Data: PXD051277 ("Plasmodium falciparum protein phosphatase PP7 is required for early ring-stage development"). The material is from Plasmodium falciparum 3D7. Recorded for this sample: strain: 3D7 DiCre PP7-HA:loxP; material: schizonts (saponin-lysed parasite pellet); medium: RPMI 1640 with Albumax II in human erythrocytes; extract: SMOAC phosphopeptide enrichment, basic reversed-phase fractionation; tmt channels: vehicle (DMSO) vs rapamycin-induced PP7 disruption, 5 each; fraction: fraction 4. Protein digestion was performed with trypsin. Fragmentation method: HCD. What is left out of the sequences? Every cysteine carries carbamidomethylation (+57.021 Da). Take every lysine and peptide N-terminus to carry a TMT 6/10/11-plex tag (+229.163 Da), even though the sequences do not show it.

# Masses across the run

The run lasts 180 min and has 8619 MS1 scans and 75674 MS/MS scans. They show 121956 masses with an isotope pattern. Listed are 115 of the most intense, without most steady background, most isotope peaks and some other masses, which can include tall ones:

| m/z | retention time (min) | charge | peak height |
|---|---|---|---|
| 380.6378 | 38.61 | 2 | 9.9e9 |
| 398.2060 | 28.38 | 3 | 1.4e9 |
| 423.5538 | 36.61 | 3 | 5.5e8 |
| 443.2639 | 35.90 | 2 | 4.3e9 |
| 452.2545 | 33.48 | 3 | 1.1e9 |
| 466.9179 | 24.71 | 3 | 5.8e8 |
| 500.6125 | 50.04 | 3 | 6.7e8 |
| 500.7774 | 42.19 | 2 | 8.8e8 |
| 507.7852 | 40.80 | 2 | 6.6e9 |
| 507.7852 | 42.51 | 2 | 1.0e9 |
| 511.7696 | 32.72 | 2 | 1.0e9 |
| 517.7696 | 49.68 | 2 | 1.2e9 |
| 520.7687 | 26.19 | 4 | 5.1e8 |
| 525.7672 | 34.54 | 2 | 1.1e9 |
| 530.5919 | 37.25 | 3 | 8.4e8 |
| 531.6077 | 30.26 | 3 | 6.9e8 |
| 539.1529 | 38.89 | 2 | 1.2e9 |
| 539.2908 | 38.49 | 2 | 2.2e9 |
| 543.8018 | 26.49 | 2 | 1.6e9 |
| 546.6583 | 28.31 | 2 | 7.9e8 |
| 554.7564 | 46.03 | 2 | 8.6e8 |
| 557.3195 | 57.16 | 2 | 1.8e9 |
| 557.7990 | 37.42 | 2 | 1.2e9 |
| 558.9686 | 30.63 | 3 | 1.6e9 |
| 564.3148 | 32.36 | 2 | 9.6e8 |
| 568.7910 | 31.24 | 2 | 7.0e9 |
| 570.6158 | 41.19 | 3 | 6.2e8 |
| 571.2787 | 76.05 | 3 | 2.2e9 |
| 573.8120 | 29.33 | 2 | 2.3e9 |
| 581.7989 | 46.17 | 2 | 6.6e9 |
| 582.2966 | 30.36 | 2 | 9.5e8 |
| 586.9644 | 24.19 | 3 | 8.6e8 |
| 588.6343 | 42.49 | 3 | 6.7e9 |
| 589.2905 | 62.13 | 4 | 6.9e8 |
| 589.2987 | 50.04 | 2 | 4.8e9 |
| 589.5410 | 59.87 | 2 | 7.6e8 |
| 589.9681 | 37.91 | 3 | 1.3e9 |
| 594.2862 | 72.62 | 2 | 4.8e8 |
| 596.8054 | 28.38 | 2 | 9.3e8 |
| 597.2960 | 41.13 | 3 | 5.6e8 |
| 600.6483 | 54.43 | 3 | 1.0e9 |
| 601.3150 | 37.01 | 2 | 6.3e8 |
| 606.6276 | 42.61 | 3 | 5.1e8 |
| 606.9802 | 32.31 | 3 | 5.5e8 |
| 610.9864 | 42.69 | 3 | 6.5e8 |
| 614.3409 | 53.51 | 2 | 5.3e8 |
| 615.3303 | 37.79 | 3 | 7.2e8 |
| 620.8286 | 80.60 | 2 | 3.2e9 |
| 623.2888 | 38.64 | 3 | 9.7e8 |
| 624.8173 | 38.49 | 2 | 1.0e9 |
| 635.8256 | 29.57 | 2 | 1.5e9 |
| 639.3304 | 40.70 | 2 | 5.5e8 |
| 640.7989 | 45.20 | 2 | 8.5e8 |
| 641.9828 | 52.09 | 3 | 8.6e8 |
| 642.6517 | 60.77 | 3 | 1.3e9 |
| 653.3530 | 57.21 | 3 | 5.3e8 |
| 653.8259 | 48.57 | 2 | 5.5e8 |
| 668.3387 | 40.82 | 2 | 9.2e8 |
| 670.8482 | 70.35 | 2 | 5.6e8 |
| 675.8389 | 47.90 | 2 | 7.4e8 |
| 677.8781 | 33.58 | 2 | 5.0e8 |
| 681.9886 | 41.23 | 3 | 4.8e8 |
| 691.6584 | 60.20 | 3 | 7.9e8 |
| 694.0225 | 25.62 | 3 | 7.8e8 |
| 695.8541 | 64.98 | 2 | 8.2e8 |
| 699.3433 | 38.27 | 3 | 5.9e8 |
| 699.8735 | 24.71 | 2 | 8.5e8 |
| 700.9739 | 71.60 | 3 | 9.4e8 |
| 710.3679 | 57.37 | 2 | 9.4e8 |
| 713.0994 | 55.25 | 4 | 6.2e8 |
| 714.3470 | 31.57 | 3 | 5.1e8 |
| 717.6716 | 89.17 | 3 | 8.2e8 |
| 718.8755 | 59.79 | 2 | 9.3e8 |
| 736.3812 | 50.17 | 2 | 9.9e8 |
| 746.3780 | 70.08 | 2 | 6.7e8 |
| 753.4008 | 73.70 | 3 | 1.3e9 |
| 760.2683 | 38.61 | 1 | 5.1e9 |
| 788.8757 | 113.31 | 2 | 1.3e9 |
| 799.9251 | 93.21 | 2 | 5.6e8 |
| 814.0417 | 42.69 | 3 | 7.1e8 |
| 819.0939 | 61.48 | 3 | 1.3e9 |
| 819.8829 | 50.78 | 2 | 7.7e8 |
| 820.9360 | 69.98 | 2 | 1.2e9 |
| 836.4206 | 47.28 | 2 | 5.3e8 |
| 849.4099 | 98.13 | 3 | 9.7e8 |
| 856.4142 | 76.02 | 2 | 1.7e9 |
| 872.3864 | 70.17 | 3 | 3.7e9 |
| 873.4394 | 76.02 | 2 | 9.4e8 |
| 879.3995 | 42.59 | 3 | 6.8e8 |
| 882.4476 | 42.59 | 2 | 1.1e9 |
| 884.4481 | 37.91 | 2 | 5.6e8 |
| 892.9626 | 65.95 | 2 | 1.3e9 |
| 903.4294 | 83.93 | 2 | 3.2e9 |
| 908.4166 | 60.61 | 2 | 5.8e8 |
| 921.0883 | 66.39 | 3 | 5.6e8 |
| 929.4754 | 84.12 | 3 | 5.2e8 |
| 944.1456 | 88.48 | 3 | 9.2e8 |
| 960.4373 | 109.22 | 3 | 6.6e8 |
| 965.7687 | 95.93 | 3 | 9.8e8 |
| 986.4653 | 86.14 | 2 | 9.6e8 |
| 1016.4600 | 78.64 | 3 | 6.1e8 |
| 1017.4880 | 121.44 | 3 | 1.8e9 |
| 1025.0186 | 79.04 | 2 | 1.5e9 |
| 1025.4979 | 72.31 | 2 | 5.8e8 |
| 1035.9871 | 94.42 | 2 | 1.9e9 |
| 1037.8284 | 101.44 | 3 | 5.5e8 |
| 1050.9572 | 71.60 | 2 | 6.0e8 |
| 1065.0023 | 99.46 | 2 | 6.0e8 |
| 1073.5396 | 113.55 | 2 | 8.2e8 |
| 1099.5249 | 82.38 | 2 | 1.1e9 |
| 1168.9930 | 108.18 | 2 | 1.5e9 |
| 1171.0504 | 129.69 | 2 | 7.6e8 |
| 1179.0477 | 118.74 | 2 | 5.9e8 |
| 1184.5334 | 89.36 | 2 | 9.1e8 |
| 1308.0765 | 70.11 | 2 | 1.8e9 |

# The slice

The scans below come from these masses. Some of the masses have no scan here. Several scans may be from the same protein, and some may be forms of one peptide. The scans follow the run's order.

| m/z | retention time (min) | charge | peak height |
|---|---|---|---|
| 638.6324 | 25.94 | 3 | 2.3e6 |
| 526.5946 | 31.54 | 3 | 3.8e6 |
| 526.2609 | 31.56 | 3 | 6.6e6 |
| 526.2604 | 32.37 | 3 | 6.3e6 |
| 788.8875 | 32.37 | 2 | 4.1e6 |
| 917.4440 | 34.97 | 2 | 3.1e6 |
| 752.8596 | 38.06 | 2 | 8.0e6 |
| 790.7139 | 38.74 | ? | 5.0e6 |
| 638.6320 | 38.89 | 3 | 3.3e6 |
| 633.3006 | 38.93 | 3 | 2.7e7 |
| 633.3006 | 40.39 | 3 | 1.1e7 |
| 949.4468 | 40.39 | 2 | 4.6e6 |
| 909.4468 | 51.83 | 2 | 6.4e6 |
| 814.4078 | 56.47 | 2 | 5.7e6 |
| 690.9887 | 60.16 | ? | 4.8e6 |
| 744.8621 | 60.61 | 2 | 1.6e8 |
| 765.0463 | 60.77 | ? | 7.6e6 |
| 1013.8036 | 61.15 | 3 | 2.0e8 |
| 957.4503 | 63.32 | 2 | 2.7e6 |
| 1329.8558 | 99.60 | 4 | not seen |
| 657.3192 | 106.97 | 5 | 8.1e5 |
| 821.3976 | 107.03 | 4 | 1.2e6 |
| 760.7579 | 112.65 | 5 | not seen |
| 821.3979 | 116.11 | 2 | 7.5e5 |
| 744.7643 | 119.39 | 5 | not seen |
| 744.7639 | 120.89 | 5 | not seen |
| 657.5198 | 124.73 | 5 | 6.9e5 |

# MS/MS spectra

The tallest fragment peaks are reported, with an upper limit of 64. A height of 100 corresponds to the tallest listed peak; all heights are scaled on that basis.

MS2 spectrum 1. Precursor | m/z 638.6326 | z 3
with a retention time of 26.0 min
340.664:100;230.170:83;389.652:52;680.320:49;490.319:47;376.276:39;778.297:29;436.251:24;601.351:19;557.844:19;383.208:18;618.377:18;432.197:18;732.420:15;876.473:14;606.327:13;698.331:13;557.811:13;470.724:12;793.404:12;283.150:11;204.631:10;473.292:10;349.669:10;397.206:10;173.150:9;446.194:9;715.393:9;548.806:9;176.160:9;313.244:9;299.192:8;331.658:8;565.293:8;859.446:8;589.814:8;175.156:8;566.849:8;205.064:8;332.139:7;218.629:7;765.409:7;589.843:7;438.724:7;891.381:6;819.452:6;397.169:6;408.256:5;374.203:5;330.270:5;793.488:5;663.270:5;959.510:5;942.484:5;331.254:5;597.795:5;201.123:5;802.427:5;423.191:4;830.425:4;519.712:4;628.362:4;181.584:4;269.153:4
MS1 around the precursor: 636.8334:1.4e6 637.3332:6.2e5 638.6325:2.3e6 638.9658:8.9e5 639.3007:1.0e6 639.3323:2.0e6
Peaks accounted for: 376.276 = y1 +K, 490.319 = y2 +N, 618.377 = y3 +Q, 732.420 = y4 +N, 819.452 = y5 +S, 876.473 = y6 +G, 397.169 = b1 +S[+79.9663], 663.270 = b3 +HE, 332.139 = b3(2+), 778.297 = b4 +D, 389.652 = b4(2+), 891.381 = b5 +I, 446.194 = b5(2+), 519.712 = b6(2+) +M[+15.9949], 473.292 = y2-NH3, 601.351 = y3-NH3, 715.393 = y4-NH3, 802.427 = y5-NH3, 859.446 = y6-NH3, 959.510 = y7-CH4SO, 436.251 = b2-H3PO4, 218.629 = b2-H3PO4(2+), 565.293 = b3-H3PO4, 283.150 = b3-H3PO4(2+), 680.320 = b4-H3PO4, 340.664 = b4-H3PO4(2+), 793.404 = b5-H3PO4, 397.206 = b5-H3PO4(2+), 470.724 = b6-H3PO4(2+), 205.064 = int. M[+15.9949]G, 230.170 = whole tag
Possible identities:
1) S[+79.9663]HEDIM[+15.9949]GSNQNK: confident, 99%

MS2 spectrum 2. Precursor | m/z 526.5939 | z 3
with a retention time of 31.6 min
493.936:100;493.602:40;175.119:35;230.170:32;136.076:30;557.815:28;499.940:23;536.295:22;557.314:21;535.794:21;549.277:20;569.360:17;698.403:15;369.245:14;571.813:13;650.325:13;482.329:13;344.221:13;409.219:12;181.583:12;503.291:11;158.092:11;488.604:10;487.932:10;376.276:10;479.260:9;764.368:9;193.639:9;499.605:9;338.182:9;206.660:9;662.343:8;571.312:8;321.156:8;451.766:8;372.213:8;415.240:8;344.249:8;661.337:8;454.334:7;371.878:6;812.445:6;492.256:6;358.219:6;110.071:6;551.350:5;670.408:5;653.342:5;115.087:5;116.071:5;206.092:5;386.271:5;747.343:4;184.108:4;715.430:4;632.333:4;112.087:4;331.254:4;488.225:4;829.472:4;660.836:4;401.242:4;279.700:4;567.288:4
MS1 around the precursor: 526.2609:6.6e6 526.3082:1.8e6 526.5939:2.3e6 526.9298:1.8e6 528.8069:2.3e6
Peaks accounted for: no ion series assigned
Possible identities: none found

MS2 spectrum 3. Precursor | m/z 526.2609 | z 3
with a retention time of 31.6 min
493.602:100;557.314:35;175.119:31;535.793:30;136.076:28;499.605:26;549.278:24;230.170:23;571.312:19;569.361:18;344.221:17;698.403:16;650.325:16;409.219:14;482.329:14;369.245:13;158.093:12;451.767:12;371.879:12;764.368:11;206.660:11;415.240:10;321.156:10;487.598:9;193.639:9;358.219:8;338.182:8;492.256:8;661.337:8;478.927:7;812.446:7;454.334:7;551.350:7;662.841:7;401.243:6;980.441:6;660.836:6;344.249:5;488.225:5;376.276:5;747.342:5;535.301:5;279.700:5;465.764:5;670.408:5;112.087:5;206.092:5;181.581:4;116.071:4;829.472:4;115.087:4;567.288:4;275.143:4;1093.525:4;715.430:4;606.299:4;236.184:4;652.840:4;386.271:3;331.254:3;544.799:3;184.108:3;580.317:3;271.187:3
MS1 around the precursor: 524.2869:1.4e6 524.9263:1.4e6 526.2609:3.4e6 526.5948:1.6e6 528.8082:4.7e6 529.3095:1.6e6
Peaks accounted for: 175.119 = y1 +R, 338.182 = y2 +Y, 409.219 = y3 +A, 386.271 = b1 +R, 193.639 = b1(2+), 715.430 = b4 +ISE, 358.219 = b4(2+), 829.472 = b5 +N, 415.240 = b5(2+), 465.764 = b6(2+) +T, 158.093 = y1-NH3, 321.156 = y2-NH3, 492.256 = y4-H3PO4, 549.278 = y5-H3PO4, 275.143 = y5-H3PO4(2+), 650.325 = y6-H3PO4, 764.368 = y7-H3PO4, 980.441 = y9-H3PO4, 1093.525 = y10-H3PO4, 482.329 = b2-NH3, 569.361 = b3-NH3, 698.403 = b4-NH3, 812.446 = b5-NH3, 535.793 = b8-H3PO4(2+), 571.312 = b9-H3PO4(2+), 652.840 = b10-H3PO4(2+), 493.602 = precursor-H3PO4(3+), 112.087 = imm R-NH3, 136.076 = imm Y, 230.170 = whole tag
Possible identities:
1) RISENTGT[+79.9663]AYR: confident, 98%

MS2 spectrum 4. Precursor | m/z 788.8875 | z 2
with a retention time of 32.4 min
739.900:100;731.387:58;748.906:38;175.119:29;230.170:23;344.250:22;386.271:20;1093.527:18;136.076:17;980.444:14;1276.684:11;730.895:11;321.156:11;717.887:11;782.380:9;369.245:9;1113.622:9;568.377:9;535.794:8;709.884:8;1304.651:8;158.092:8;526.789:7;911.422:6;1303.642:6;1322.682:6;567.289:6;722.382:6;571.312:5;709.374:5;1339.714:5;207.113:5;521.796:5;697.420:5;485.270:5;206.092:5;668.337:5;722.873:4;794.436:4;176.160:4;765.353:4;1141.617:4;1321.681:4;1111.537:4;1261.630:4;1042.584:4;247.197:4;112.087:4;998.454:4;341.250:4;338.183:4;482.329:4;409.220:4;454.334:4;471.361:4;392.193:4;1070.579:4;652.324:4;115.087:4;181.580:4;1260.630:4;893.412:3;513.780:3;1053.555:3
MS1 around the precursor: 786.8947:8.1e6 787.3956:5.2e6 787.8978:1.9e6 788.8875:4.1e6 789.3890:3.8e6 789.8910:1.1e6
Same neutral mass as scan 3, in a different charge state. A modification may sit on another residue here, which would move the fragments between the two sites. Recurring here: scan 3's b1, y1, y2 and y3.
Peaks accounted for: 175.119 = y1 +R, 338.183 = y2 +Y, 409.220 = y3 +A, 567.289 = y5 +GT, 668.337 = y6 +T, 782.380 = y7 +N, 911.422 = y8 +E, 386.271 = b1 +R, 158.092 = y1-NH3, 321.156 = y2-NH3, 392.193 = y3-NH3, 765.353 = y7-NH3, 893.412 = y8-H2O, 980.444 = y9-H3PO4, 1093.527 = y10-H3PO4, 482.329 = b2-NH3, 568.377 = b3-H3PO4, 697.420 = b4-H3PO4, 485.270 = b7-H3PO4(2+), 1070.579 = b8-H3PO4, 535.794 = b8-H3PO4(2+), 1141.617 = b9-H3PO4, 571.312 = b9-H3PO4(2+), 471.361 = a2, 739.900 = precursor-H3PO4(2+), 112.087 = imm R-NH3, 136.076 = imm Y, 230.170 = whole tag
Possible identities:
1) RIS[+79.9663]ENTGTAYR: confident, 99%

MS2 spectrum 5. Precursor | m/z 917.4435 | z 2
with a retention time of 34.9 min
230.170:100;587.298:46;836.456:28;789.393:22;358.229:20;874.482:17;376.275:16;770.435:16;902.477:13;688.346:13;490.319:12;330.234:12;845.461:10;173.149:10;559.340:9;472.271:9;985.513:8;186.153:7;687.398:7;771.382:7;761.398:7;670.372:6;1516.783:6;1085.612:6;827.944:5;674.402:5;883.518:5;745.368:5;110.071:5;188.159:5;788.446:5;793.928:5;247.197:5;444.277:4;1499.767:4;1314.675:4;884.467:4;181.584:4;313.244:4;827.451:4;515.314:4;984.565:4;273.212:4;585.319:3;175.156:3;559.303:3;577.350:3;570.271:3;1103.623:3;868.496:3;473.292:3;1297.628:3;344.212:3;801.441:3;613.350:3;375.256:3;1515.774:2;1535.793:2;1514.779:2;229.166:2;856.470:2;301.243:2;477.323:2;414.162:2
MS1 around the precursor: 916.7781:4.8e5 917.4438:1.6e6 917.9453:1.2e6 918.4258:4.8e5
Peaks accounted for: 376.275 = y1 +K, 490.319 = y2 +N, 358.229 = b1 +Q, 472.271 = b2 +N, 587.298 = b3 +D, 688.346 = b4 +T, 789.393 = b5 +T, 902.477 = b6 +I, 473.292 = y2-NH3, 559.340 = y3-H3PO4, 687.398 = y4-H3PO4, 570.271 = b3-NH3, 771.382 = b5-H2O, 884.467 = b6-H2O, 985.513 = b7-CH4SO, 330.234 = a1, 444.277 = a2, 559.303 = a3, 761.398 = a5, 874.482 = a6, 230.170 = whole tag
Possible identities:
1) QNDTTIM[+15.9949]QS[+79.9663]NK: confident, 99%

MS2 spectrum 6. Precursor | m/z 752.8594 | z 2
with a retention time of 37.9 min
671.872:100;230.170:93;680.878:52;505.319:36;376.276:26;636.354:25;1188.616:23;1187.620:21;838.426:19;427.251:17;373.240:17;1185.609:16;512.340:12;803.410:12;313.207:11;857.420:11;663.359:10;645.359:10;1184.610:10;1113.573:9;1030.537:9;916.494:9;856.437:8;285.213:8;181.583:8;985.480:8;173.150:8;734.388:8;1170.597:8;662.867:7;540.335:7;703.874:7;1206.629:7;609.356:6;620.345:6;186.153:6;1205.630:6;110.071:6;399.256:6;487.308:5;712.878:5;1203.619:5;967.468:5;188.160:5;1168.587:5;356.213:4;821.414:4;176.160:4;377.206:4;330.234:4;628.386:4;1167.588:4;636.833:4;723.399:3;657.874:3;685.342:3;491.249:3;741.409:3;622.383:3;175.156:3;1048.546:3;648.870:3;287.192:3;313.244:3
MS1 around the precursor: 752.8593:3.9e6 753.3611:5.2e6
Peaks accounted for: 376.276 = y1 +K, 505.319 = y2 +E, 620.345 = y3 +D, 734.388 = y4 +N, 377.206 = b1 +M[+15.9949], 491.249 = b2 +N, 487.308 = y2-H2O, 803.410 = y5-H3PO4, 916.494 = y6-H3PO4, 1030.537 = y7-H3PO4, 427.251 = b2-CH4SO, 540.335 = b3-CH4SO, 703.874 = precursor-H3PO4(2+), 230.170 = whole tag
Possible identities:
1) M[+15.9949]NLS[+79.9663]NDEK: confident, 99%

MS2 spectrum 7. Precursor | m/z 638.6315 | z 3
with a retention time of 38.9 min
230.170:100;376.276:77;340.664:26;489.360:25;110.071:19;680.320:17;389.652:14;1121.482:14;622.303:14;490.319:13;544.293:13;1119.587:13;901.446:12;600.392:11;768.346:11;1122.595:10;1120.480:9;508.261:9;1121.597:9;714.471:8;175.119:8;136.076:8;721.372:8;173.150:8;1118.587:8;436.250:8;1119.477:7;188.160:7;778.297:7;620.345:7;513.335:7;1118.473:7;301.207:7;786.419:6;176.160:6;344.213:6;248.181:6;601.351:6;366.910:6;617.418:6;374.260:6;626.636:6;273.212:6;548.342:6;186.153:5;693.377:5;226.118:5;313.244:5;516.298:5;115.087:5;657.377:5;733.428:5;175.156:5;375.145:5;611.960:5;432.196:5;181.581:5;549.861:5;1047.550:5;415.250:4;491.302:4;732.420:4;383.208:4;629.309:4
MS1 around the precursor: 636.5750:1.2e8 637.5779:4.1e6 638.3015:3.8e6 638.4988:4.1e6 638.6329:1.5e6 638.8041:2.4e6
The same precursor as scan 1, but 13 min later. Shared peaks include scan 1's b4, b4(2+), y1, y2 and y4.
Peaks accounted for: 376.276 = y1 +K, 490.319 = y2 +N, 732.420 = y4 +NQ, 778.297 = b4, 389.652 = b4(2+), 601.351 = y3-NH3, 1118.587 = y8-H2O, 436.250 = b2-H3PO4, 680.320 = b4-H3PO4, 340.664 = b4-H3PO4(2+), 1118.473 = b8-CH4SO, 110.071 = imm H, 230.170 = whole tag, 1119.477 = b8-CH4SO M+1, 1120.480 = b8-CH4SO M+2
Possible identities:
1) S[+79.9663]HEDIM[+15.9949]GSNQNK: fairly confident, 90%

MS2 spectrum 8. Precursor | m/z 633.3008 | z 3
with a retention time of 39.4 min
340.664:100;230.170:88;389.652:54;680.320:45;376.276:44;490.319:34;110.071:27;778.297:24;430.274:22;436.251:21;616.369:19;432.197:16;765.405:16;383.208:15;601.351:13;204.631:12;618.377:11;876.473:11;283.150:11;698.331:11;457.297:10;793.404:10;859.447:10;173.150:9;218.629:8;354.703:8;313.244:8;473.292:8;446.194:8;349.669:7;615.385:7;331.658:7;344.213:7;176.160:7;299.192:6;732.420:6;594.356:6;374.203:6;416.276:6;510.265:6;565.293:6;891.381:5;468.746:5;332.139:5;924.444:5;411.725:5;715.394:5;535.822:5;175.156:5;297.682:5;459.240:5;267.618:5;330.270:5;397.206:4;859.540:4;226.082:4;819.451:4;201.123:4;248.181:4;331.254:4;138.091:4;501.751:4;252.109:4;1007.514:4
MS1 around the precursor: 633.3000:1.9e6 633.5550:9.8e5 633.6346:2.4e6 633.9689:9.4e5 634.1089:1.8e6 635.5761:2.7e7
Against scan 7, this peptide measures about 15.99 Da lighter. Shared peaks include that scan's b4, b4(2+), y1, y2 and y4.
Peaks accounted for: 376.276 = y1 +K, 490.319 = y2 +N, 618.377 = y3 +Q, 732.420 = y4 +N, 819.451 = y5 +S, 876.473 = y6 +G, 1007.514 = y7 +M, 267.618 = b2(2+) +S[+79.9663]H, 332.139 = b3(2+) +E, 778.297 = b4 +D, 389.652 = b4(2+), 891.381 = b5 +I, 446.194 = b5(2+), 473.292 = y2-NH3, 601.351 = y3-NH3, 715.394 = y4-NH3, 859.447 = y6-NH3, 436.251 = b2-H3PO4, 218.629 = b2-H3PO4(2+), 565.293 = b3-H3PO4, 283.150 = b3-H3PO4(2+), 680.320 = b4-H3PO4, 340.664 = b4-H3PO4(2+), 793.404 = b5-H3PO4, 397.206 = b5-H3PO4(2+), 924.444 = b6-H3PO4, 110.071 = imm H, 230.170 = whole tag
Possible identities:
1) S[+79.9663]HEDIMGSNQNK: confident, 99%

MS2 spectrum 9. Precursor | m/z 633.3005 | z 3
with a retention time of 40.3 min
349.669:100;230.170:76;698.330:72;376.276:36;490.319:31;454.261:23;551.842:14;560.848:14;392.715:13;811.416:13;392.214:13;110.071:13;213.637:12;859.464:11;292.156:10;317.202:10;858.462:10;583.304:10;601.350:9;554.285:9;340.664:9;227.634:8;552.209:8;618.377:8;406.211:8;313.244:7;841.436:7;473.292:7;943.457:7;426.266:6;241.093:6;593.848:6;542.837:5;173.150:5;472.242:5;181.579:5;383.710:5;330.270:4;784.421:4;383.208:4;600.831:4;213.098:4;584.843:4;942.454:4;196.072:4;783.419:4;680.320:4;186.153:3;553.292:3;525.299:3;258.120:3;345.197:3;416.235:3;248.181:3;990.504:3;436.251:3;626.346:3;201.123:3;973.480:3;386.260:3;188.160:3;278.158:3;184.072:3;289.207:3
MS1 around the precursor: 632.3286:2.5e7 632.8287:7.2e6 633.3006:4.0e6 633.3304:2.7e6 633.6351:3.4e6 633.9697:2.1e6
Same precursor as scan 8. A modification may sit on another residue here, which would move the fragments between the two sites. The peaks in common include that scan's y1, y2 and y3.
Peaks accounted for: 376.276 = y1 +K, 490.319 = y2 +N, 618.377 = y3 +Q, 317.202 = b1 +S, 454.261 = b2 +H, 227.634 = b2(2+), 583.304 = b3 +E, 292.156 = b3(2+), 698.330 = b4 +D, 349.669 = b4(2+), 811.416 = b5 +I, 406.211 = b5(2+), 942.454 = b6 +M, 473.292 = y2-NH3, 601.350 = y3-NH3, 858.462 = y6-H3PO4, 436.251 = b2-H2O, 680.320 = b4-H2O, 340.664 = b4-H2O(2+), 289.207 = a1, 426.266 = a2, 783.419 = a5, 110.071 = imm H, 230.170 = whole tag
Possible identities:
1) SHEDIMGS[+79.9663]NQNK: confident, 99%

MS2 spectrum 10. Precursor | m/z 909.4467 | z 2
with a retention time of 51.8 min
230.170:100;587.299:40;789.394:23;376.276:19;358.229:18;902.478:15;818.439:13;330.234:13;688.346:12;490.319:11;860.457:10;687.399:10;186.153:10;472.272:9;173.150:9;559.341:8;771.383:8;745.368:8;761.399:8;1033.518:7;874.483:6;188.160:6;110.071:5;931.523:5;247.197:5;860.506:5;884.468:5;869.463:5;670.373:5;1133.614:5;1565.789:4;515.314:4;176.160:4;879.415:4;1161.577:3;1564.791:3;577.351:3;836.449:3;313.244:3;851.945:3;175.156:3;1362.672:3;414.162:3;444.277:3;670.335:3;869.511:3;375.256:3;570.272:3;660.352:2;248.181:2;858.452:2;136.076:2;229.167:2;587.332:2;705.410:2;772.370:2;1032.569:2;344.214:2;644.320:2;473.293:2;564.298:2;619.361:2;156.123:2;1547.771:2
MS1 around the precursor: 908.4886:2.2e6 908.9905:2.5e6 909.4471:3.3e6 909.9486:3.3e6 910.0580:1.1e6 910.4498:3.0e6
Compared with scan 5, this peptide measures about 15.99 Da lighter. The peaks in common include that scan's b1, b2, b3, b4, b5, b6, y1 and y2.
Peaks accounted for: 376.276 = y1 +K, 490.319 = y2 +N, 358.229 = b1 +Q, 472.272 = b2 +N, 587.299 = b3 +D, 688.346 = b4 +T, 789.394 = b5 +T, 902.478 = b6 +I, 1033.518 = b7 +M, 1161.577 = b8 +Q, 473.293 = y2-NH3, 559.341 = y3-H3PO4, 687.399 = y4-H3PO4, 818.439 = y5-H3PO4, 931.523 = y6-H3PO4, 1032.569 = y7-H3PO4, 1133.614 = y8-H3PO4, 570.272 = b3-NH3, 670.335 = b4-H2O, 771.383 = b5-H2O, 772.370 = b5-NH3, 884.468 = b6-H2O, 330.234 = a1, 444.277 = a2, 660.352 = a4, 761.399 = a5, 874.483 = a6, 860.457 = precursor-H3PO4(2+), 230.170 = whole tag
Possible identities:
1) QNDTTIMQS[+79.9663]NK: confident, 99%

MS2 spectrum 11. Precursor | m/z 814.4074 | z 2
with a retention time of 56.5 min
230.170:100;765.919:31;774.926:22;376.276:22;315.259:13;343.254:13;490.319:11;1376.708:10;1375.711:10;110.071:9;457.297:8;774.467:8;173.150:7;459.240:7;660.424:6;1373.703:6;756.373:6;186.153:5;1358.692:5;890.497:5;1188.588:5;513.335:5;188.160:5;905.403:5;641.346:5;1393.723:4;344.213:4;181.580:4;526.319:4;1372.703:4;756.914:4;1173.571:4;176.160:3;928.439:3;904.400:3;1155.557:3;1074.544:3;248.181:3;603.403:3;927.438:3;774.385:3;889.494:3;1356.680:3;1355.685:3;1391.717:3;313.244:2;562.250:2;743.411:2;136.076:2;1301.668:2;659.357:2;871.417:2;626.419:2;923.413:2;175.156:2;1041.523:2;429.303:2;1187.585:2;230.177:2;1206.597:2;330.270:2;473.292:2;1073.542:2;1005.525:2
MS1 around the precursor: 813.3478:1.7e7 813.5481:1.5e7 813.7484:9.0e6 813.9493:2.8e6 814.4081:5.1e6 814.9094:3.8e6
Peaks accounted for: 376.276 = y1 +K, 490.319 = y2 +N, 603.403 = y3 +I, 660.424 = y4 +G, 774.467 = y5 +N, 889.494 = y6 +D, 343.254 = b1 +I, 457.297 = b2 +N, 473.292 = y2-NH3, 1073.542 = y8-H3PO4, 1187.585 = y9-H3PO4, 526.319 = b3-H3PO4, 641.346 = b4-H3PO4, 756.373 = b5-H3PO4, 927.438 = b7-H3PO4, 315.259 = a1, 429.303 = a2, 230.170 = whole tag, 928.439 = b7-H3PO4 M+1
Possible identities:
1) INS[+79.9663]DDNGINK: confident, 99%

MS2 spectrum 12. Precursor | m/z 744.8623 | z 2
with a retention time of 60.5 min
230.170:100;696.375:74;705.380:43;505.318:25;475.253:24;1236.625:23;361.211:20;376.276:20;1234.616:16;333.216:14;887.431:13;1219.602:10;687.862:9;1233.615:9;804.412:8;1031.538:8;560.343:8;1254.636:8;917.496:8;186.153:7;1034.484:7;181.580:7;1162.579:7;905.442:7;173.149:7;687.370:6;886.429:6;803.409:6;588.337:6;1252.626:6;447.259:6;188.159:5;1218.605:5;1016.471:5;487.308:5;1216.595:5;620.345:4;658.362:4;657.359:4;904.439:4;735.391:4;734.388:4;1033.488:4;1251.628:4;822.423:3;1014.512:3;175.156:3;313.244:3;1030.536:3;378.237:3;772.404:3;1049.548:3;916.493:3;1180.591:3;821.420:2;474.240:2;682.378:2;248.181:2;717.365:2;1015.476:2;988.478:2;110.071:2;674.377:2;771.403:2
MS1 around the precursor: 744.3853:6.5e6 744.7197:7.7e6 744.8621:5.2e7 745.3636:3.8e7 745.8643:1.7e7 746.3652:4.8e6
Relative to scan 6, the neutral mass is about 15.99 Da lighter. The peaks in common include scan 6's y1, y2, y3 and y4. Moved by the same mass: that scan's b1 to 361.211, b2 to 475.253.
Peaks accounted for: 376.276 = y1 +K, 505.318 = y2 +E, 620.345 = y3 +D, 734.388 = y4 +N, 361.211 = b1 +M, 475.253 = b2 +N, 588.337 = b3 +L, 487.308 = y2-H2O, 717.365 = y4-NH3, 803.409 = y5-H3PO4, 916.493 = y6-H3PO4, 1030.536 = y7-H3PO4, 657.359 = b4-H3PO4, 771.403 = b5-H3PO4, 886.429 = b6-H3PO4, 1015.476 = b7-H3PO4, 333.216 = a1, 447.259 = a2, 560.343 = a3, 230.170 = whole tag
Possible identities:
1) MNLS[+79.9663]NDEK: confident, 99%

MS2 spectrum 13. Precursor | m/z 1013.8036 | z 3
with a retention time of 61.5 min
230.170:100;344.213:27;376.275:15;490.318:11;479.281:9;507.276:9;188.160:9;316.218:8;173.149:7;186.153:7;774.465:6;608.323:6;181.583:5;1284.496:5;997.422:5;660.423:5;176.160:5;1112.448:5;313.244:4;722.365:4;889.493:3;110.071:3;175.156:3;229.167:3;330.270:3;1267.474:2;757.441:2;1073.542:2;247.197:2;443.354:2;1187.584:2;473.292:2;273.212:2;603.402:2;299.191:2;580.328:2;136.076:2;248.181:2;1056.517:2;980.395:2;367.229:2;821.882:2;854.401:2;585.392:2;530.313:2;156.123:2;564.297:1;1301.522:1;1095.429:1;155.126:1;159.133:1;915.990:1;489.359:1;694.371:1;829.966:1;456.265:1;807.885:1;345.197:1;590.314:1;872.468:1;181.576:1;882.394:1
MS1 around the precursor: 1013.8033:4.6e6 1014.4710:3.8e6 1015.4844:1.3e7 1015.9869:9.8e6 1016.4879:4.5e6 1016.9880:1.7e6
Compared with scan 11, the neutral mass is about 1411.59 Da heavier. The peaks in common include scan 11's y1, y2, y3, y4, y5 and y6.
Peaks accounted for: 376.275 = y1 +K, 490.318 = y2 +N, 603.402 = y3 +I, 660.423 = y4 +G, 774.465 = y5 +N, 889.493 = y6 +D, 344.213 = b1 +N, 507.276 = b2 +Y, 608.323 = b3 +T, 722.365 = b4 +N, 882.394 = b5 +C, 997.422 = b6 +D, 1112.448 = b7 +D, 1284.496 = b9 +GD, 473.292 = y2-NH3, 585.392 = y3-H2O, 757.441 = y5-NH3, 872.468 = y6-NH3, 1073.542 = y8-H3PO4, 1187.584 = y9-H3PO4, 590.314 = b3-H2O, 980.395 = b6-NH3, 1095.429 = b7-NH3, 1267.474 = b9-NH3, 316.218 = a1, 479.281 = a2, 580.328 = a3, 694.371 = a4, 854.401 = a5, 530.313 = int. GDK, 136.076 = imm Y, 230.170 = whole tag
Possible identities:
1) NYTNCDDGDKINS[+79.9663]DDNGINK: confident, 99%

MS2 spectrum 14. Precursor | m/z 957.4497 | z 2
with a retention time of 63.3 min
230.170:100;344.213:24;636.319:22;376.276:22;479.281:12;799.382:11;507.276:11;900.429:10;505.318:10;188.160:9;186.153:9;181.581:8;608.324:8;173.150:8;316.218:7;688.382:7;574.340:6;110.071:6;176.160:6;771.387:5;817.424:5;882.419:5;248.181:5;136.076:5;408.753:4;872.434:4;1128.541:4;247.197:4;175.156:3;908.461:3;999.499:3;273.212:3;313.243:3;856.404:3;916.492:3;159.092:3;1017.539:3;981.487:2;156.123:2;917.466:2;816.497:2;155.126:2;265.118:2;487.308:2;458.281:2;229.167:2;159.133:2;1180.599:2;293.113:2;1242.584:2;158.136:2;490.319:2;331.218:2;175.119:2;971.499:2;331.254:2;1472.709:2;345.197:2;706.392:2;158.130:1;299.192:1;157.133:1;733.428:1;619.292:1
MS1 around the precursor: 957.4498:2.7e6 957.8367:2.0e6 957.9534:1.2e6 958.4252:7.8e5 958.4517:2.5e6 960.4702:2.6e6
Peaks accounted for: 376.276 = y1 +K, 505.318 = y2 +E, 344.213 = b1 +N, 507.276 = b2 +Y, 636.319 = b3 +E, 799.382 = b4 +Y, 900.429 = b5 +T, 999.499 = b6 +V, 1128.541 = b7 +E, 1242.584 = b8 +N, 487.308 = y2-H2O, 574.340 = y3-H3PO4, 688.382 = y4-H3PO4, 817.424 = y5-H3PO4, 916.492 = y6-H3PO4, 1017.539 = y7-H3PO4, 1180.599 = y8-H3PO4, 1472.709 = y10-H3PO4, 619.292 = b3-NH3, 882.419 = b5-H2O, 981.487 = b6-H2O, 316.218 = a1, 479.281 = a2, 608.324 = a3, 771.387 = a4, 872.434 = a5, 971.499 = a6, 908.461 = precursor-H3PO4(2+), 265.118 = int. YT, 293.113 = int. YE, 136.076 = imm Y, 230.170 = whole tag
Possible identities:
1) NYEYTVENS[+79.9663]EK: confident, 99%

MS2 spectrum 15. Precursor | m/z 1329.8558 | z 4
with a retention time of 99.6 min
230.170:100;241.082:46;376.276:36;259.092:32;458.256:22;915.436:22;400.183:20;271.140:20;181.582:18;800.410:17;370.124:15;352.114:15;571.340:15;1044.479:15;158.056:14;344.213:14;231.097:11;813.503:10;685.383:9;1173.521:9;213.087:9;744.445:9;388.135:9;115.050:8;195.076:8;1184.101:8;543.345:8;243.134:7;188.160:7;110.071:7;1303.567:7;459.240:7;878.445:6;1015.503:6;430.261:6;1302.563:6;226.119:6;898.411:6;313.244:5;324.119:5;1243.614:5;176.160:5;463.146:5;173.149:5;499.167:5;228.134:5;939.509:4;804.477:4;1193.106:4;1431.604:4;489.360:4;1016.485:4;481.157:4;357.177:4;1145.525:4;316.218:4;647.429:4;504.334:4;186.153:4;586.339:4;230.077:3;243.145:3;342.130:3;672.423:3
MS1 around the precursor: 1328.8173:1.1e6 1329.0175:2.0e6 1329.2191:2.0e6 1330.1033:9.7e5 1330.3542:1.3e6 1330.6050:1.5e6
Peaks accounted for: 376.276 = y1 +K, 489.360 = y2 +I, 647.429 = y4 +GT, 813.503 = y8(2+), 344.213 = b1 +N, 458.256 = b2 +N, 571.340 = b3 +L, 685.383 = b4 +N, 800.410 = b5 +D, 915.436 = b6 +D, 1044.479 = b7 +E, 1173.521 = b8 +E, 1302.563 = b9 +E, 1431.604 = b10 +E, 898.411 = b6-NH3, 316.218 = a1, 430.261 = a2, 543.345 = a3, 1016.485 = a7, 1145.525 = a8, 370.124 = int. EEE-H2O, 388.135 = int. EEE, 230.170 = whole tag, 1303.567 = b9 M+1
Possible identities:
1) NNLNDDEEEEEEEEEEEEEENDDYDVTFKKPS[+79.9663]GTIK: doubtful, 35%
2) NNLNDDEEEEEEEEEEEEEENDDY[+79.9663]DVTFKKPSGTIK: doubtful, 35%
3) NNLNDDEEEEEEEEEEEEEENDDYDVT[+79.9663]FKKPSGTIK: doubtful, 20%

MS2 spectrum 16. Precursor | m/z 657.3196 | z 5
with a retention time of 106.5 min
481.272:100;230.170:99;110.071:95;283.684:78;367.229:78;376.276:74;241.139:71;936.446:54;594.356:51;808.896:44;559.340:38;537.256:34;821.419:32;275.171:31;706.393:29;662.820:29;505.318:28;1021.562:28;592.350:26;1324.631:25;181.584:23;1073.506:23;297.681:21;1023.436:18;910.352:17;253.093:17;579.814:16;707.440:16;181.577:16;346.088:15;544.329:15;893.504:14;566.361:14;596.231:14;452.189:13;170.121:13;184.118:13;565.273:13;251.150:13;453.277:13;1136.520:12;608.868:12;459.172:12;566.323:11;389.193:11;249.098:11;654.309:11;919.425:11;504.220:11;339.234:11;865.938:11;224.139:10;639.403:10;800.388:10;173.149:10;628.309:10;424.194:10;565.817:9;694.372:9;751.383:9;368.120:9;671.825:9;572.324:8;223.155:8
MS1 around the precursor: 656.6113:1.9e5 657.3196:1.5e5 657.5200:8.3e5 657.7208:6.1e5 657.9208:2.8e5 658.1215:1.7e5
Peaks accounted for: 376.276 = y1 +K, 505.318 = y2 +E, 592.350 = y3 +S, 706.393 = y4 +N, 821.419 = y5 +D, 936.446 = y6 +D, 1073.506 = y7 +H, 537.256 = y7(2+), 367.229 = b1 +H, 184.118 = b1(2+), 481.272 = b2 +N, 241.139 = b2(2+), 594.356 = b3 +I, 297.681 = b3(2+), 707.440 = b4 +I, 893.504 = b6 +GE, 1021.562 = b7 +Q, 579.814 = b8(2+) +H, 751.383 = b11(2+) +LDD, 808.896 = b12(2+) +D, 919.425 = y6-NH3, 628.309 = y9-H3PO4(2+), 671.825 = y10-H3PO4(2+), 800.388 = b12-NH3(2+), 339.234 = a1, 453.277 = a2, 566.361 = a3, 223.155 = int. HL-CO, 251.150 = int. HL, 253.093 = int. HD, 346.088 = int. DDD, 368.120 = int. LSS[+79.9663], 452.189 = int. GEQH, 459.172 = int. LDDD, 110.071 = imm H, 230.170 = whole tag
Possible identities:
1) HNIIGEQHLDDDLLSS[+79.9663]IHDDNSEK: leaning, 80%
2) HNIIGEQHLDDDLLS[+79.9663]SIHDDNSEK: doubtful, 15%

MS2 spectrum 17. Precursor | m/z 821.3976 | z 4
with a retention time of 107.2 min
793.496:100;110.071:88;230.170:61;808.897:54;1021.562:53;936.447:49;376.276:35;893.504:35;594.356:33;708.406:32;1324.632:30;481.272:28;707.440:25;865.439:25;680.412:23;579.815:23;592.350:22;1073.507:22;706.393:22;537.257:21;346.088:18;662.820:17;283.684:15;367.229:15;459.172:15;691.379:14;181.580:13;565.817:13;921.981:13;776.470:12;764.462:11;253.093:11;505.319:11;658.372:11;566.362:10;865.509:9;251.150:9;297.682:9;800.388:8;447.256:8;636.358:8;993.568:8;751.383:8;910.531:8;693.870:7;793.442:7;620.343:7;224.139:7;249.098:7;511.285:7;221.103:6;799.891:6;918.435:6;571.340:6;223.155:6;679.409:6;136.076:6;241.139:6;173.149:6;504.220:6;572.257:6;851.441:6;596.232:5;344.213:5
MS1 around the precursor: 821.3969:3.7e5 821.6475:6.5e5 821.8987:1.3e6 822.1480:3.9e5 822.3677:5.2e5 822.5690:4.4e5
Peaks accounted for: 376.276 = y1 +K, 505.319 = y2 +E, 592.350 = y3 +S, 706.393 = y4 +N, 936.447 = y6 +DD, 1073.507 = y7 +H, 537.257 = y7(2+), 367.229 = b1 +H, 481.272 = b2 +N, 241.139 = b2(2+), 594.356 = b3 +I, 297.682 = b3(2+), 707.440 = b4 +I, 764.462 = b5 +G, 893.504 = b6 +E, 447.256 = b6(2+), 1021.562 = b7 +Q, 511.285 = b7(2+), 579.815 = b8(2+) +H, 636.358 = b9(2+) +L, 693.870 = b10(2+) +D, 751.383 = b11(2+) +D, 808.897 = b12(2+) +D, 865.439 = b13(2+) +L, 921.981 = b14(2+) +L, 918.435 = y6-H2O, 799.891 = b12-H2O(2+), 800.388 = b12-NH3(2+), 566.362 = a3, 865.509 = a6, 993.568 = a7, 223.155 = int. HL-CO, 251.150 = int. HL, 253.093 = int. HD, 346.088 = int. DDD, 459.172 = int. LDDD, 110.071 = imm H, 230.170 = whole tag
Possible identities:
1) HNIIGEQHLDDDLLSS[+79.9663]IHDDNSEK: tentative, 50%
2) HNIIGEQHLDDDLLS[+79.9663]SIHDDNSEK: tentative, 50%

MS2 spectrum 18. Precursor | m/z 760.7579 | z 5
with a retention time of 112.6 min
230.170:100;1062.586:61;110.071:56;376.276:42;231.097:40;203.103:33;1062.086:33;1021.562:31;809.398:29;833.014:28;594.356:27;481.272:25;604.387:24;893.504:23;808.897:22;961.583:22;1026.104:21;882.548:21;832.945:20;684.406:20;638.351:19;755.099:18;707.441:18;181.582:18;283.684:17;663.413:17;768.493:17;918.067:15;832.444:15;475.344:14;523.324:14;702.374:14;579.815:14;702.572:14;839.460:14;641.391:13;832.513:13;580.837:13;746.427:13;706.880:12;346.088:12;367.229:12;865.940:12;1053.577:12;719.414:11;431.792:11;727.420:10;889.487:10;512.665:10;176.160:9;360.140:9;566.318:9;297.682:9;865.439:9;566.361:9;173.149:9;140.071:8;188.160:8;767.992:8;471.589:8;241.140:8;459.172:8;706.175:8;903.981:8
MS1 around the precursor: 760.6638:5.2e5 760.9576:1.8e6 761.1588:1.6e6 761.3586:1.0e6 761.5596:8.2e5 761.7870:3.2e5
Peaks accounted for: 376.276 = y1 +K, 431.792 = y3(2+) +EK, 367.229 = b1 +H, 481.272 = b2 +N, 241.140 = b2(2+), 594.356 = b3 +I, 297.682 = b3(2+), 707.441 = b4 +I, 893.504 = b6 +GE, 1021.562 = b7 +Q, 579.815 = b8(2+) +H, 808.897 = b12(2+), 865.439 = b13(2+) +L, 523.324 = y5-H3PO4(2+), 580.837 = y6-H3PO4(2+), 638.351 = y7-H3PO4(2+), 706.880 = y8-H3PO4(2+), 566.361 = a3, 346.088 = int. DDD, 459.172 = int. LDDD, 110.071 = imm H, 230.170 = whole tag, 809.398 = b12(2+) M+1, 865.940 = b13(2+) M+1
Possible identities:
1) HNIIGEQHLDDDLLS[+79.9663]S[+79.9663]IHDDNS[+79.9663]EKK: fairly confident, 90%

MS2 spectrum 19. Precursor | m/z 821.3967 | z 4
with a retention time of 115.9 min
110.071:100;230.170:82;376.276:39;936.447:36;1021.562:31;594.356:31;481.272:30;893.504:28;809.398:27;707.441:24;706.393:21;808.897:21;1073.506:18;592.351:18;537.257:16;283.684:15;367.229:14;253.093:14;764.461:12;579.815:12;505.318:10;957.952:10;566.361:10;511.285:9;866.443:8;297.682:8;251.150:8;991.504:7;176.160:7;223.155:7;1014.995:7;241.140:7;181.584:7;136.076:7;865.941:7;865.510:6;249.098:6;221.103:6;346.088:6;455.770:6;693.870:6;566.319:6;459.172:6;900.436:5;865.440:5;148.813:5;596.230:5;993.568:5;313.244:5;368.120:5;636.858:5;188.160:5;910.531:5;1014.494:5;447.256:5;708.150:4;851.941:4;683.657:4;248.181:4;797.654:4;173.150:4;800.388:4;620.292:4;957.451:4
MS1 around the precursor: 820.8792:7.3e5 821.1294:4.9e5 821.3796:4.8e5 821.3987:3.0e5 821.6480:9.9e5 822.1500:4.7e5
Relative to scan 18, this peptide measures about 517.20 Da lighter. The peaks in common include that scan's b3(2+), b4, b6, b7, b8(2+), b12(2+), b13(2+) and y1.
Peaks accounted for: 376.276 = y1 +K, 505.318 = y2 +E, 592.351 = y3 +S, 706.393 = y4 +N, 936.447 = y6 +DD, 1073.506 = y7 +H, 537.257 = y7(2+), 367.229 = b1 +H, 481.272 = b2 +N, 241.140 = b2(2+), 594.356 = b3 +I, 297.682 = b3(2+), 707.441 = b4 +I, 764.461 = b5 +G, 893.504 = b6 +E, 447.256 = b6(2+), 1021.562 = b7 +Q, 511.285 = b7(2+), 579.815 = b8(2+) +H, 693.870 = b10(2+) +LD, 808.897 = b12(2+) +DD, 865.440 = b13(2+) +L, 957.451 = y15-H3PO4(2+), 800.388 = b12-NH3(2+), 566.361 = a3, 865.510 = a6, 993.568 = a7, 223.155 = int. HL-CO, 251.150 = int. HL, 253.093 = int. HD, 346.088 = int. DDD, 368.120 = int. LS[+79.9663]S, 459.172 = int. LDDD, 110.071 = imm H, 230.170 = whole tag, 809.398 = b12(2+) M+1, 865.941 = b13(2+) M+1, 866.443 = b13(2+) M+2
Possible identities:
1) HNIIGEQHLDDDLLS[+79.9663]SIHDDNSEK: tentative, 50%
2) HNIIGEQHLDDDLLSS[+79.9663]IHDDNSEK: tentative, 45%

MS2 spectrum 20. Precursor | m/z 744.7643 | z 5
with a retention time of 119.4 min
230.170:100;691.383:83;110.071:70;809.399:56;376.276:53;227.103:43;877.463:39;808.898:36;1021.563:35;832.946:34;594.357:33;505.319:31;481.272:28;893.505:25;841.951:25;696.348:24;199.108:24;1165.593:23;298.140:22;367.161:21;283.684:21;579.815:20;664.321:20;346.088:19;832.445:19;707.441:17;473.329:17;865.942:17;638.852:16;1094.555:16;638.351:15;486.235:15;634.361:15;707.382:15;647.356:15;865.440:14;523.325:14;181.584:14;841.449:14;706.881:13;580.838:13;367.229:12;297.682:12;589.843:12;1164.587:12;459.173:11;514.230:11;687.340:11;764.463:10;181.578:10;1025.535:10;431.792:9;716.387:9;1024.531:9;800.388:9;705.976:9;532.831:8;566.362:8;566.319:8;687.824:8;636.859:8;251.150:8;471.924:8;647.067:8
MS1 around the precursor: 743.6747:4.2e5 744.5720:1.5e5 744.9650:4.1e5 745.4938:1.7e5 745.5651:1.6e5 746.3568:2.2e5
Relative to scan 18, the neutral mass is about 79.97 Da lighter. Shared peaks include scan 18's b4, b6, b7, b8(2+), b12(2+), b13(2+), y1 and y3(2+).
Peaks accounted for: 376.276 = y1 +K, 431.792 = y3(2+) +EK, 687.340 = y7(2+), 664.321 = y12(3+), 367.229 = b1 +H, 481.272 = b2 +N, 594.357 = b3 +I, 297.682 = b3(2+), 707.441 = b4 +I, 764.463 = b5 +G, 893.505 = b6 +E, 1021.563 = b7 +Q, 579.815 = b8(2+) +H, 808.898 = b12(2+), 865.440 = b13(2+) +L, 523.325 = y5-H3PO4(2+), 580.838 = y6-H3PO4(2+), 638.351 = y7-H3PO4(2+), 706.881 = y8-H3PO4(2+), 800.388 = b12-NH3(2+), 566.362 = a3, 346.088 = int. DDD, 459.173 = int. LDDD, 110.071 = imm H, 230.170 = whole tag, 638.852 = y7-H3PO4(2+) M+1, 707.382 = y8-H3PO4(2+) M+1, 809.399 = b12(2+) M+1, 865.942 = b13(2+) M+1
Possible identities:
1) HNIIGEQHLDDDLLSS[+79.9663]IHDDNS[+79.9663]EKK: tentative, 50%
2) HNIIGEQHLDDDLLS[+79.9663]SIHDDNS[+79.9663]EKK: tentative, 45%

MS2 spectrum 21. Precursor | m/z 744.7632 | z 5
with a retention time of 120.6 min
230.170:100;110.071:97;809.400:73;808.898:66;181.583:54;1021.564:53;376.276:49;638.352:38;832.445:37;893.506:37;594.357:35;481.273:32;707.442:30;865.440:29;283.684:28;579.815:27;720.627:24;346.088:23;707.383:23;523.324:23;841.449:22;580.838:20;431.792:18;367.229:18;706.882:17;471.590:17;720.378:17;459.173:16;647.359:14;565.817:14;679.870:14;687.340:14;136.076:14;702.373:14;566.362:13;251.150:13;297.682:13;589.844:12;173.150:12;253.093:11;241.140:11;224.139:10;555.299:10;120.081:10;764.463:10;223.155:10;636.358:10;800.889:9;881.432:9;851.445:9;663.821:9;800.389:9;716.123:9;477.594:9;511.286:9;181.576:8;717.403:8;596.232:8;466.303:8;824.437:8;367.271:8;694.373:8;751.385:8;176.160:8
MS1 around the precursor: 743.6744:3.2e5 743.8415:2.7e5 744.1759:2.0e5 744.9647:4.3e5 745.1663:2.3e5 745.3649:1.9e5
Compared with scan 18, the neutral mass is about 79.97 Da lighter. The peaks in common include that scan's b4, b6, b7, b8(2+), b12(2+), b13(2+), y1 and y3(2+).
Peaks accounted for: 376.276 = y1 +K, 367.271 = y2(2+) +K, 431.792 = y3(2+) +E, 687.340 = y7(2+), 367.229 = b1 +H, 481.273 = b2 +N, 241.140 = b2(2+), 594.357 = b3 +I, 297.682 = b3(2+), 707.442 = b4 +I, 764.463 = b5 +G, 893.506 = b6 +E, 1021.564 = b7 +Q, 511.286 = b7(2+), 579.815 = b8(2+) +H, 636.358 = b9(2+) +L, 751.385 = b11(2+) +DD, 808.898 = b12(2+) +D, 865.440 = b13(2+) +L, 466.303 = y4-H3PO4(2+), 523.324 = y5-H3PO4(2+), 580.838 = y6-H3PO4(2+), 638.352 = y7-H3PO4(2+), 706.882 = y8-H3PO4(2+), 800.389 = b12-NH3(2+), 566.362 = a3, 223.155 = int. HL-CO, 251.150 = int. HL, 253.093 = int. HD, 346.088 = int. DDD, 459.173 = int. LDDD, 110.071 = imm H, 230.170 = whole tag, 707.383 = y8-H3PO4(2+) M+1, 800.889 = b12-NH3(2+) M+1, 809.400 = b12(2+) M+1
Possible identities:
1) HNIIGEQHLDDDLLSS[+79.9663]IHDDNS[+79.9663]EKK: tentative, 55%
2) HNIIGEQHLDDDLLS[+79.9663]SIHDDNS[+79.9663]EKK: tentative, 45%

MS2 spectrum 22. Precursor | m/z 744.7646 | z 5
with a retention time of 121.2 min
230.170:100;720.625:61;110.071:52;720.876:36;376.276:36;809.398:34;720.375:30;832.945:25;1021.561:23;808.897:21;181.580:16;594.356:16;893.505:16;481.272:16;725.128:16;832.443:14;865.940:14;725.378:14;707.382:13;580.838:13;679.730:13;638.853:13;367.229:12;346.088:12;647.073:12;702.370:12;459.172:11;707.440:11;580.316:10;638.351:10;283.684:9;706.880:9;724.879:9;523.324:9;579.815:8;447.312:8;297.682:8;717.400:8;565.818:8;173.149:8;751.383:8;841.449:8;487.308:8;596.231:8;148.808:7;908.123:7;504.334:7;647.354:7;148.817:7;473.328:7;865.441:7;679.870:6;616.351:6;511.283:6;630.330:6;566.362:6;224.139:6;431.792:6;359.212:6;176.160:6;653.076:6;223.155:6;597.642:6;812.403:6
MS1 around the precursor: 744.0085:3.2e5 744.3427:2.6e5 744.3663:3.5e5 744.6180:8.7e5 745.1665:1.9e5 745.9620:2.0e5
Compared with scan 18, the neutral mass is about 79.97 Da lighter. The peaks in common include that scan's b4, b6, b7, b8(2+), b12(2+), b13(2+), y1 and y3(2+).
Peaks accounted for: 376.276 = y1 +K, 431.792 = y3(2+) +EK, 812.403 = y9(2+), 367.229 = b1 +H, 481.272 = b2 +N, 594.356 = b3 +I, 297.682 = b3(2+), 707.440 = b4 +I, 893.505 = b6 +GE, 1021.561 = b7 +Q, 511.283 = b7(2+), 579.815 = b8(2+) +H, 751.383 = b11(2+) +LDD, 808.897 = b12(2+) +D, 865.441 = b13(2+) +L, 523.324 = y5-H3PO4(2+), 580.838 = y6-H3PO4(2+), 638.351 = y7-H3PO4(2+), 706.880 = y8-H3PO4(2+), 566.362 = a3, 346.088 = int. DDD, 459.172 = int. LDDD, 110.071 = imm H, 230.170 = whole tag, 580.316 = b8(2+) M+1, 638.853 = y7-H3PO4(2+) M+1, 707.382 = y8-H3PO4(2+) M+1, 809.398 = b12(2+) M+1, 865.940 = b13(2+) M+1
Possible identities:
1) HNIIGEQHLDDDLLSS[+79.9663]IHDDNS[+79.9663]EKK: tentative, 60%
2) HNIIGEQHLDDDLLS[+79.9663]SIHDDNS[+79.9663]EKK: tentative, 40%

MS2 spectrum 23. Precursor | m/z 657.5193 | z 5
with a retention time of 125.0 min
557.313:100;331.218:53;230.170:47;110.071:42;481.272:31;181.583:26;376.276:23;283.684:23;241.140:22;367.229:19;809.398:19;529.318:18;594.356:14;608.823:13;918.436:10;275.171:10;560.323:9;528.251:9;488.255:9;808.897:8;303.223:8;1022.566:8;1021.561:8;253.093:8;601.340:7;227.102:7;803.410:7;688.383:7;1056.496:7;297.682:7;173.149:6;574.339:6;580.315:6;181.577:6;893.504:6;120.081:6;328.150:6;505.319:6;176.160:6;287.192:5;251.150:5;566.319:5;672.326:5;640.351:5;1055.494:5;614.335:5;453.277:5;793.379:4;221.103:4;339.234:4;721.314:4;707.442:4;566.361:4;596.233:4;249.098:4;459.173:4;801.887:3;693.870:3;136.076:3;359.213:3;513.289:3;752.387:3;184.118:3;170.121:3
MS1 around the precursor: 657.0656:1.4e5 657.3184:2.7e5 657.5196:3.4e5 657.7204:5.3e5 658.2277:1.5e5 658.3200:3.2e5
Peaks accounted for: 376.276 = y1 +K, 505.319 = y2 +E, 367.229 = b1 +H, 184.118 = b1(2+), 481.272 = b2 +N, 241.140 = b2(2+), 594.356 = b3 +I, 297.682 = b3(2+), 707.442 = b4 +I, 893.504 = b6 +GE, 1021.561 = b7 +Q, 693.870 = b10(2+) +HLD, 808.897 = b12(2+) +DD, 574.339 = y3-H3PO4, 328.150 = y3-NH3(2+), 688.383 = y4-H3PO4, 803.410 = y5-H3PO4, 918.436 = y6-H3PO4, 1055.494 = y7-H3PO4, 528.251 = y7-H3PO4(2+), 339.234 = a1, 453.277 = a2, 566.361 = a3, 459.173 = int. LDDD, 110.071 = imm H, 230.170 = whole tag, 809.398 = b12(2+) M+1, 1022.566 = b7 M+1, 1056.496 = y7-H3PO4 M+1
Possible identities:
1) HNIIGEQHLDDDLLSSIHDDNS[+79.9663]EK picked at isotope +1: confident, 99%

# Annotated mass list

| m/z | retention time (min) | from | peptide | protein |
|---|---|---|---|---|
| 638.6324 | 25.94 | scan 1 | S[+79.9663]HEDIM[+15.9949]GSNQNK | PFC0245c |
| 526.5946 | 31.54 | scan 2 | unassigned | - |
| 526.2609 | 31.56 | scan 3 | RISENTGT[+79.9663]AYR | Phosphatidylinositol 3- and 4-kinase, putative (O77353) |
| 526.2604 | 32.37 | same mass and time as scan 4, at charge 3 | RIS[+79.9663]ENTGTAYR | Phosphatidylinositol 3- and 4-kinase, putative (O77353) |
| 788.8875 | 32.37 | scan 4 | RIS[+79.9663]ENTGTAYR | Phosphatidylinositol 3- and 4-kinase, putative (O77353) |
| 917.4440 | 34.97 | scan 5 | QNDTTIM[+15.9949]QS[+79.9663]NK | PFC0245c |
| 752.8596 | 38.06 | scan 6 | M[+15.9949]NLS[+79.9663]NDEK | PFC0245c |
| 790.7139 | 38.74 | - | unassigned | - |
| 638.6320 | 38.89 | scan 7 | S[+79.9663]HEDIM[+15.9949]GSNQNK | PFC0245c |
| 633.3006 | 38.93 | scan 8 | S[+79.9663]HEDIMGSNQNK | PFC0245c |
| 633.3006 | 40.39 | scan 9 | SHEDIMGS[+79.9663]NQNK | PFC0245c |
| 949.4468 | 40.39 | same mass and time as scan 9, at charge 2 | SHEDIMGS[+79.9663]NQNK | PFC0245c |
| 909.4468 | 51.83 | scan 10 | QNDTTIMQS[+79.9663]NK | PFC0245c |
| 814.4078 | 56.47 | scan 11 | INS[+79.9663]DDNGINK | Phosphatidylinositol 3- and 4-kinase, putative (O77353) |
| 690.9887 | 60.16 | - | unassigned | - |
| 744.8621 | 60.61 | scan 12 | MNLS[+79.9663]NDEK | PFC0245c |
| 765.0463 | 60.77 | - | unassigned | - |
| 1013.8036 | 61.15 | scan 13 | NYTNCDDGDKINS[+79.9663]DDNGINK | Phosphatidylinositol 3- and 4-kinase, putative (O77353) |
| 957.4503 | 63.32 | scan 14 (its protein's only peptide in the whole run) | NYEYTVENS[+79.9663]EK | Cytoskeleton associated protein, putative (C0H4M2) (rests on one peptide) |
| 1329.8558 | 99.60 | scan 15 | NNLNDDEEEEEEEEEEEEEENDDYDVTFKKPS[+79.9663]GTIK (site uncertain) | Phosphatidylinositol 3- and 4-kinase, putative (O77353) |
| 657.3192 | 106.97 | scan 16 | HNIIGEQHLDDDLLSS[+79.9663]IHDDNSEK (site uncertain) | PFC0245c |
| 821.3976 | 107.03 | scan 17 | HNIIGEQHLDDDLLSS[+79.9663]IHDDNSEK (site uncertain) | PFC0245c |
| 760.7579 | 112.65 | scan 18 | HNIIGEQHLDDDLLS[+79.9663]S[+79.9663]IHDDNS[+79.9663]EKK | PFC0245c |
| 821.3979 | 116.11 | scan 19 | HNIIGEQHLDDDLLS[+79.9663]SIHDDNSEK (site uncertain) | PFC0245c |
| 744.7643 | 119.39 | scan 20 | HNIIGEQHLDDDLLSS[+79.9663]IHDDNS[+79.9663]EKK (site uncertain) | PFC0245c |
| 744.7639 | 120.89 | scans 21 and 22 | HNIIGEQHLDDDLLSS[+79.9663]IHDDNS[+79.9663]EKK (site uncertain) | PFC0245c |
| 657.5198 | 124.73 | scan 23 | HNIIGEQHLDDDLLSSIHDDNS[+79.9663]EK picked at isotope +1 | PFC0245c |

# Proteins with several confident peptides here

- Scans 1, 5, 6, 7, 8, 9, 10, 12, 16, 17, 18, 19, 20, 21, 22 and 23: 5 peptides of Protein DOP1 homolog PFC0245c (PFC0245c, O97239). These scans cover residues 336-346, 351-375 and 406-425 of its 3933 residues.
- Scans 3, 4, 11, 13 and 15: 4 peptides of Phosphatidylinositol 3- and 4-kinase, putative (PF3D7_0311300, O77353). These scans cover residues 803-822 and 832-878 of its 953 residues.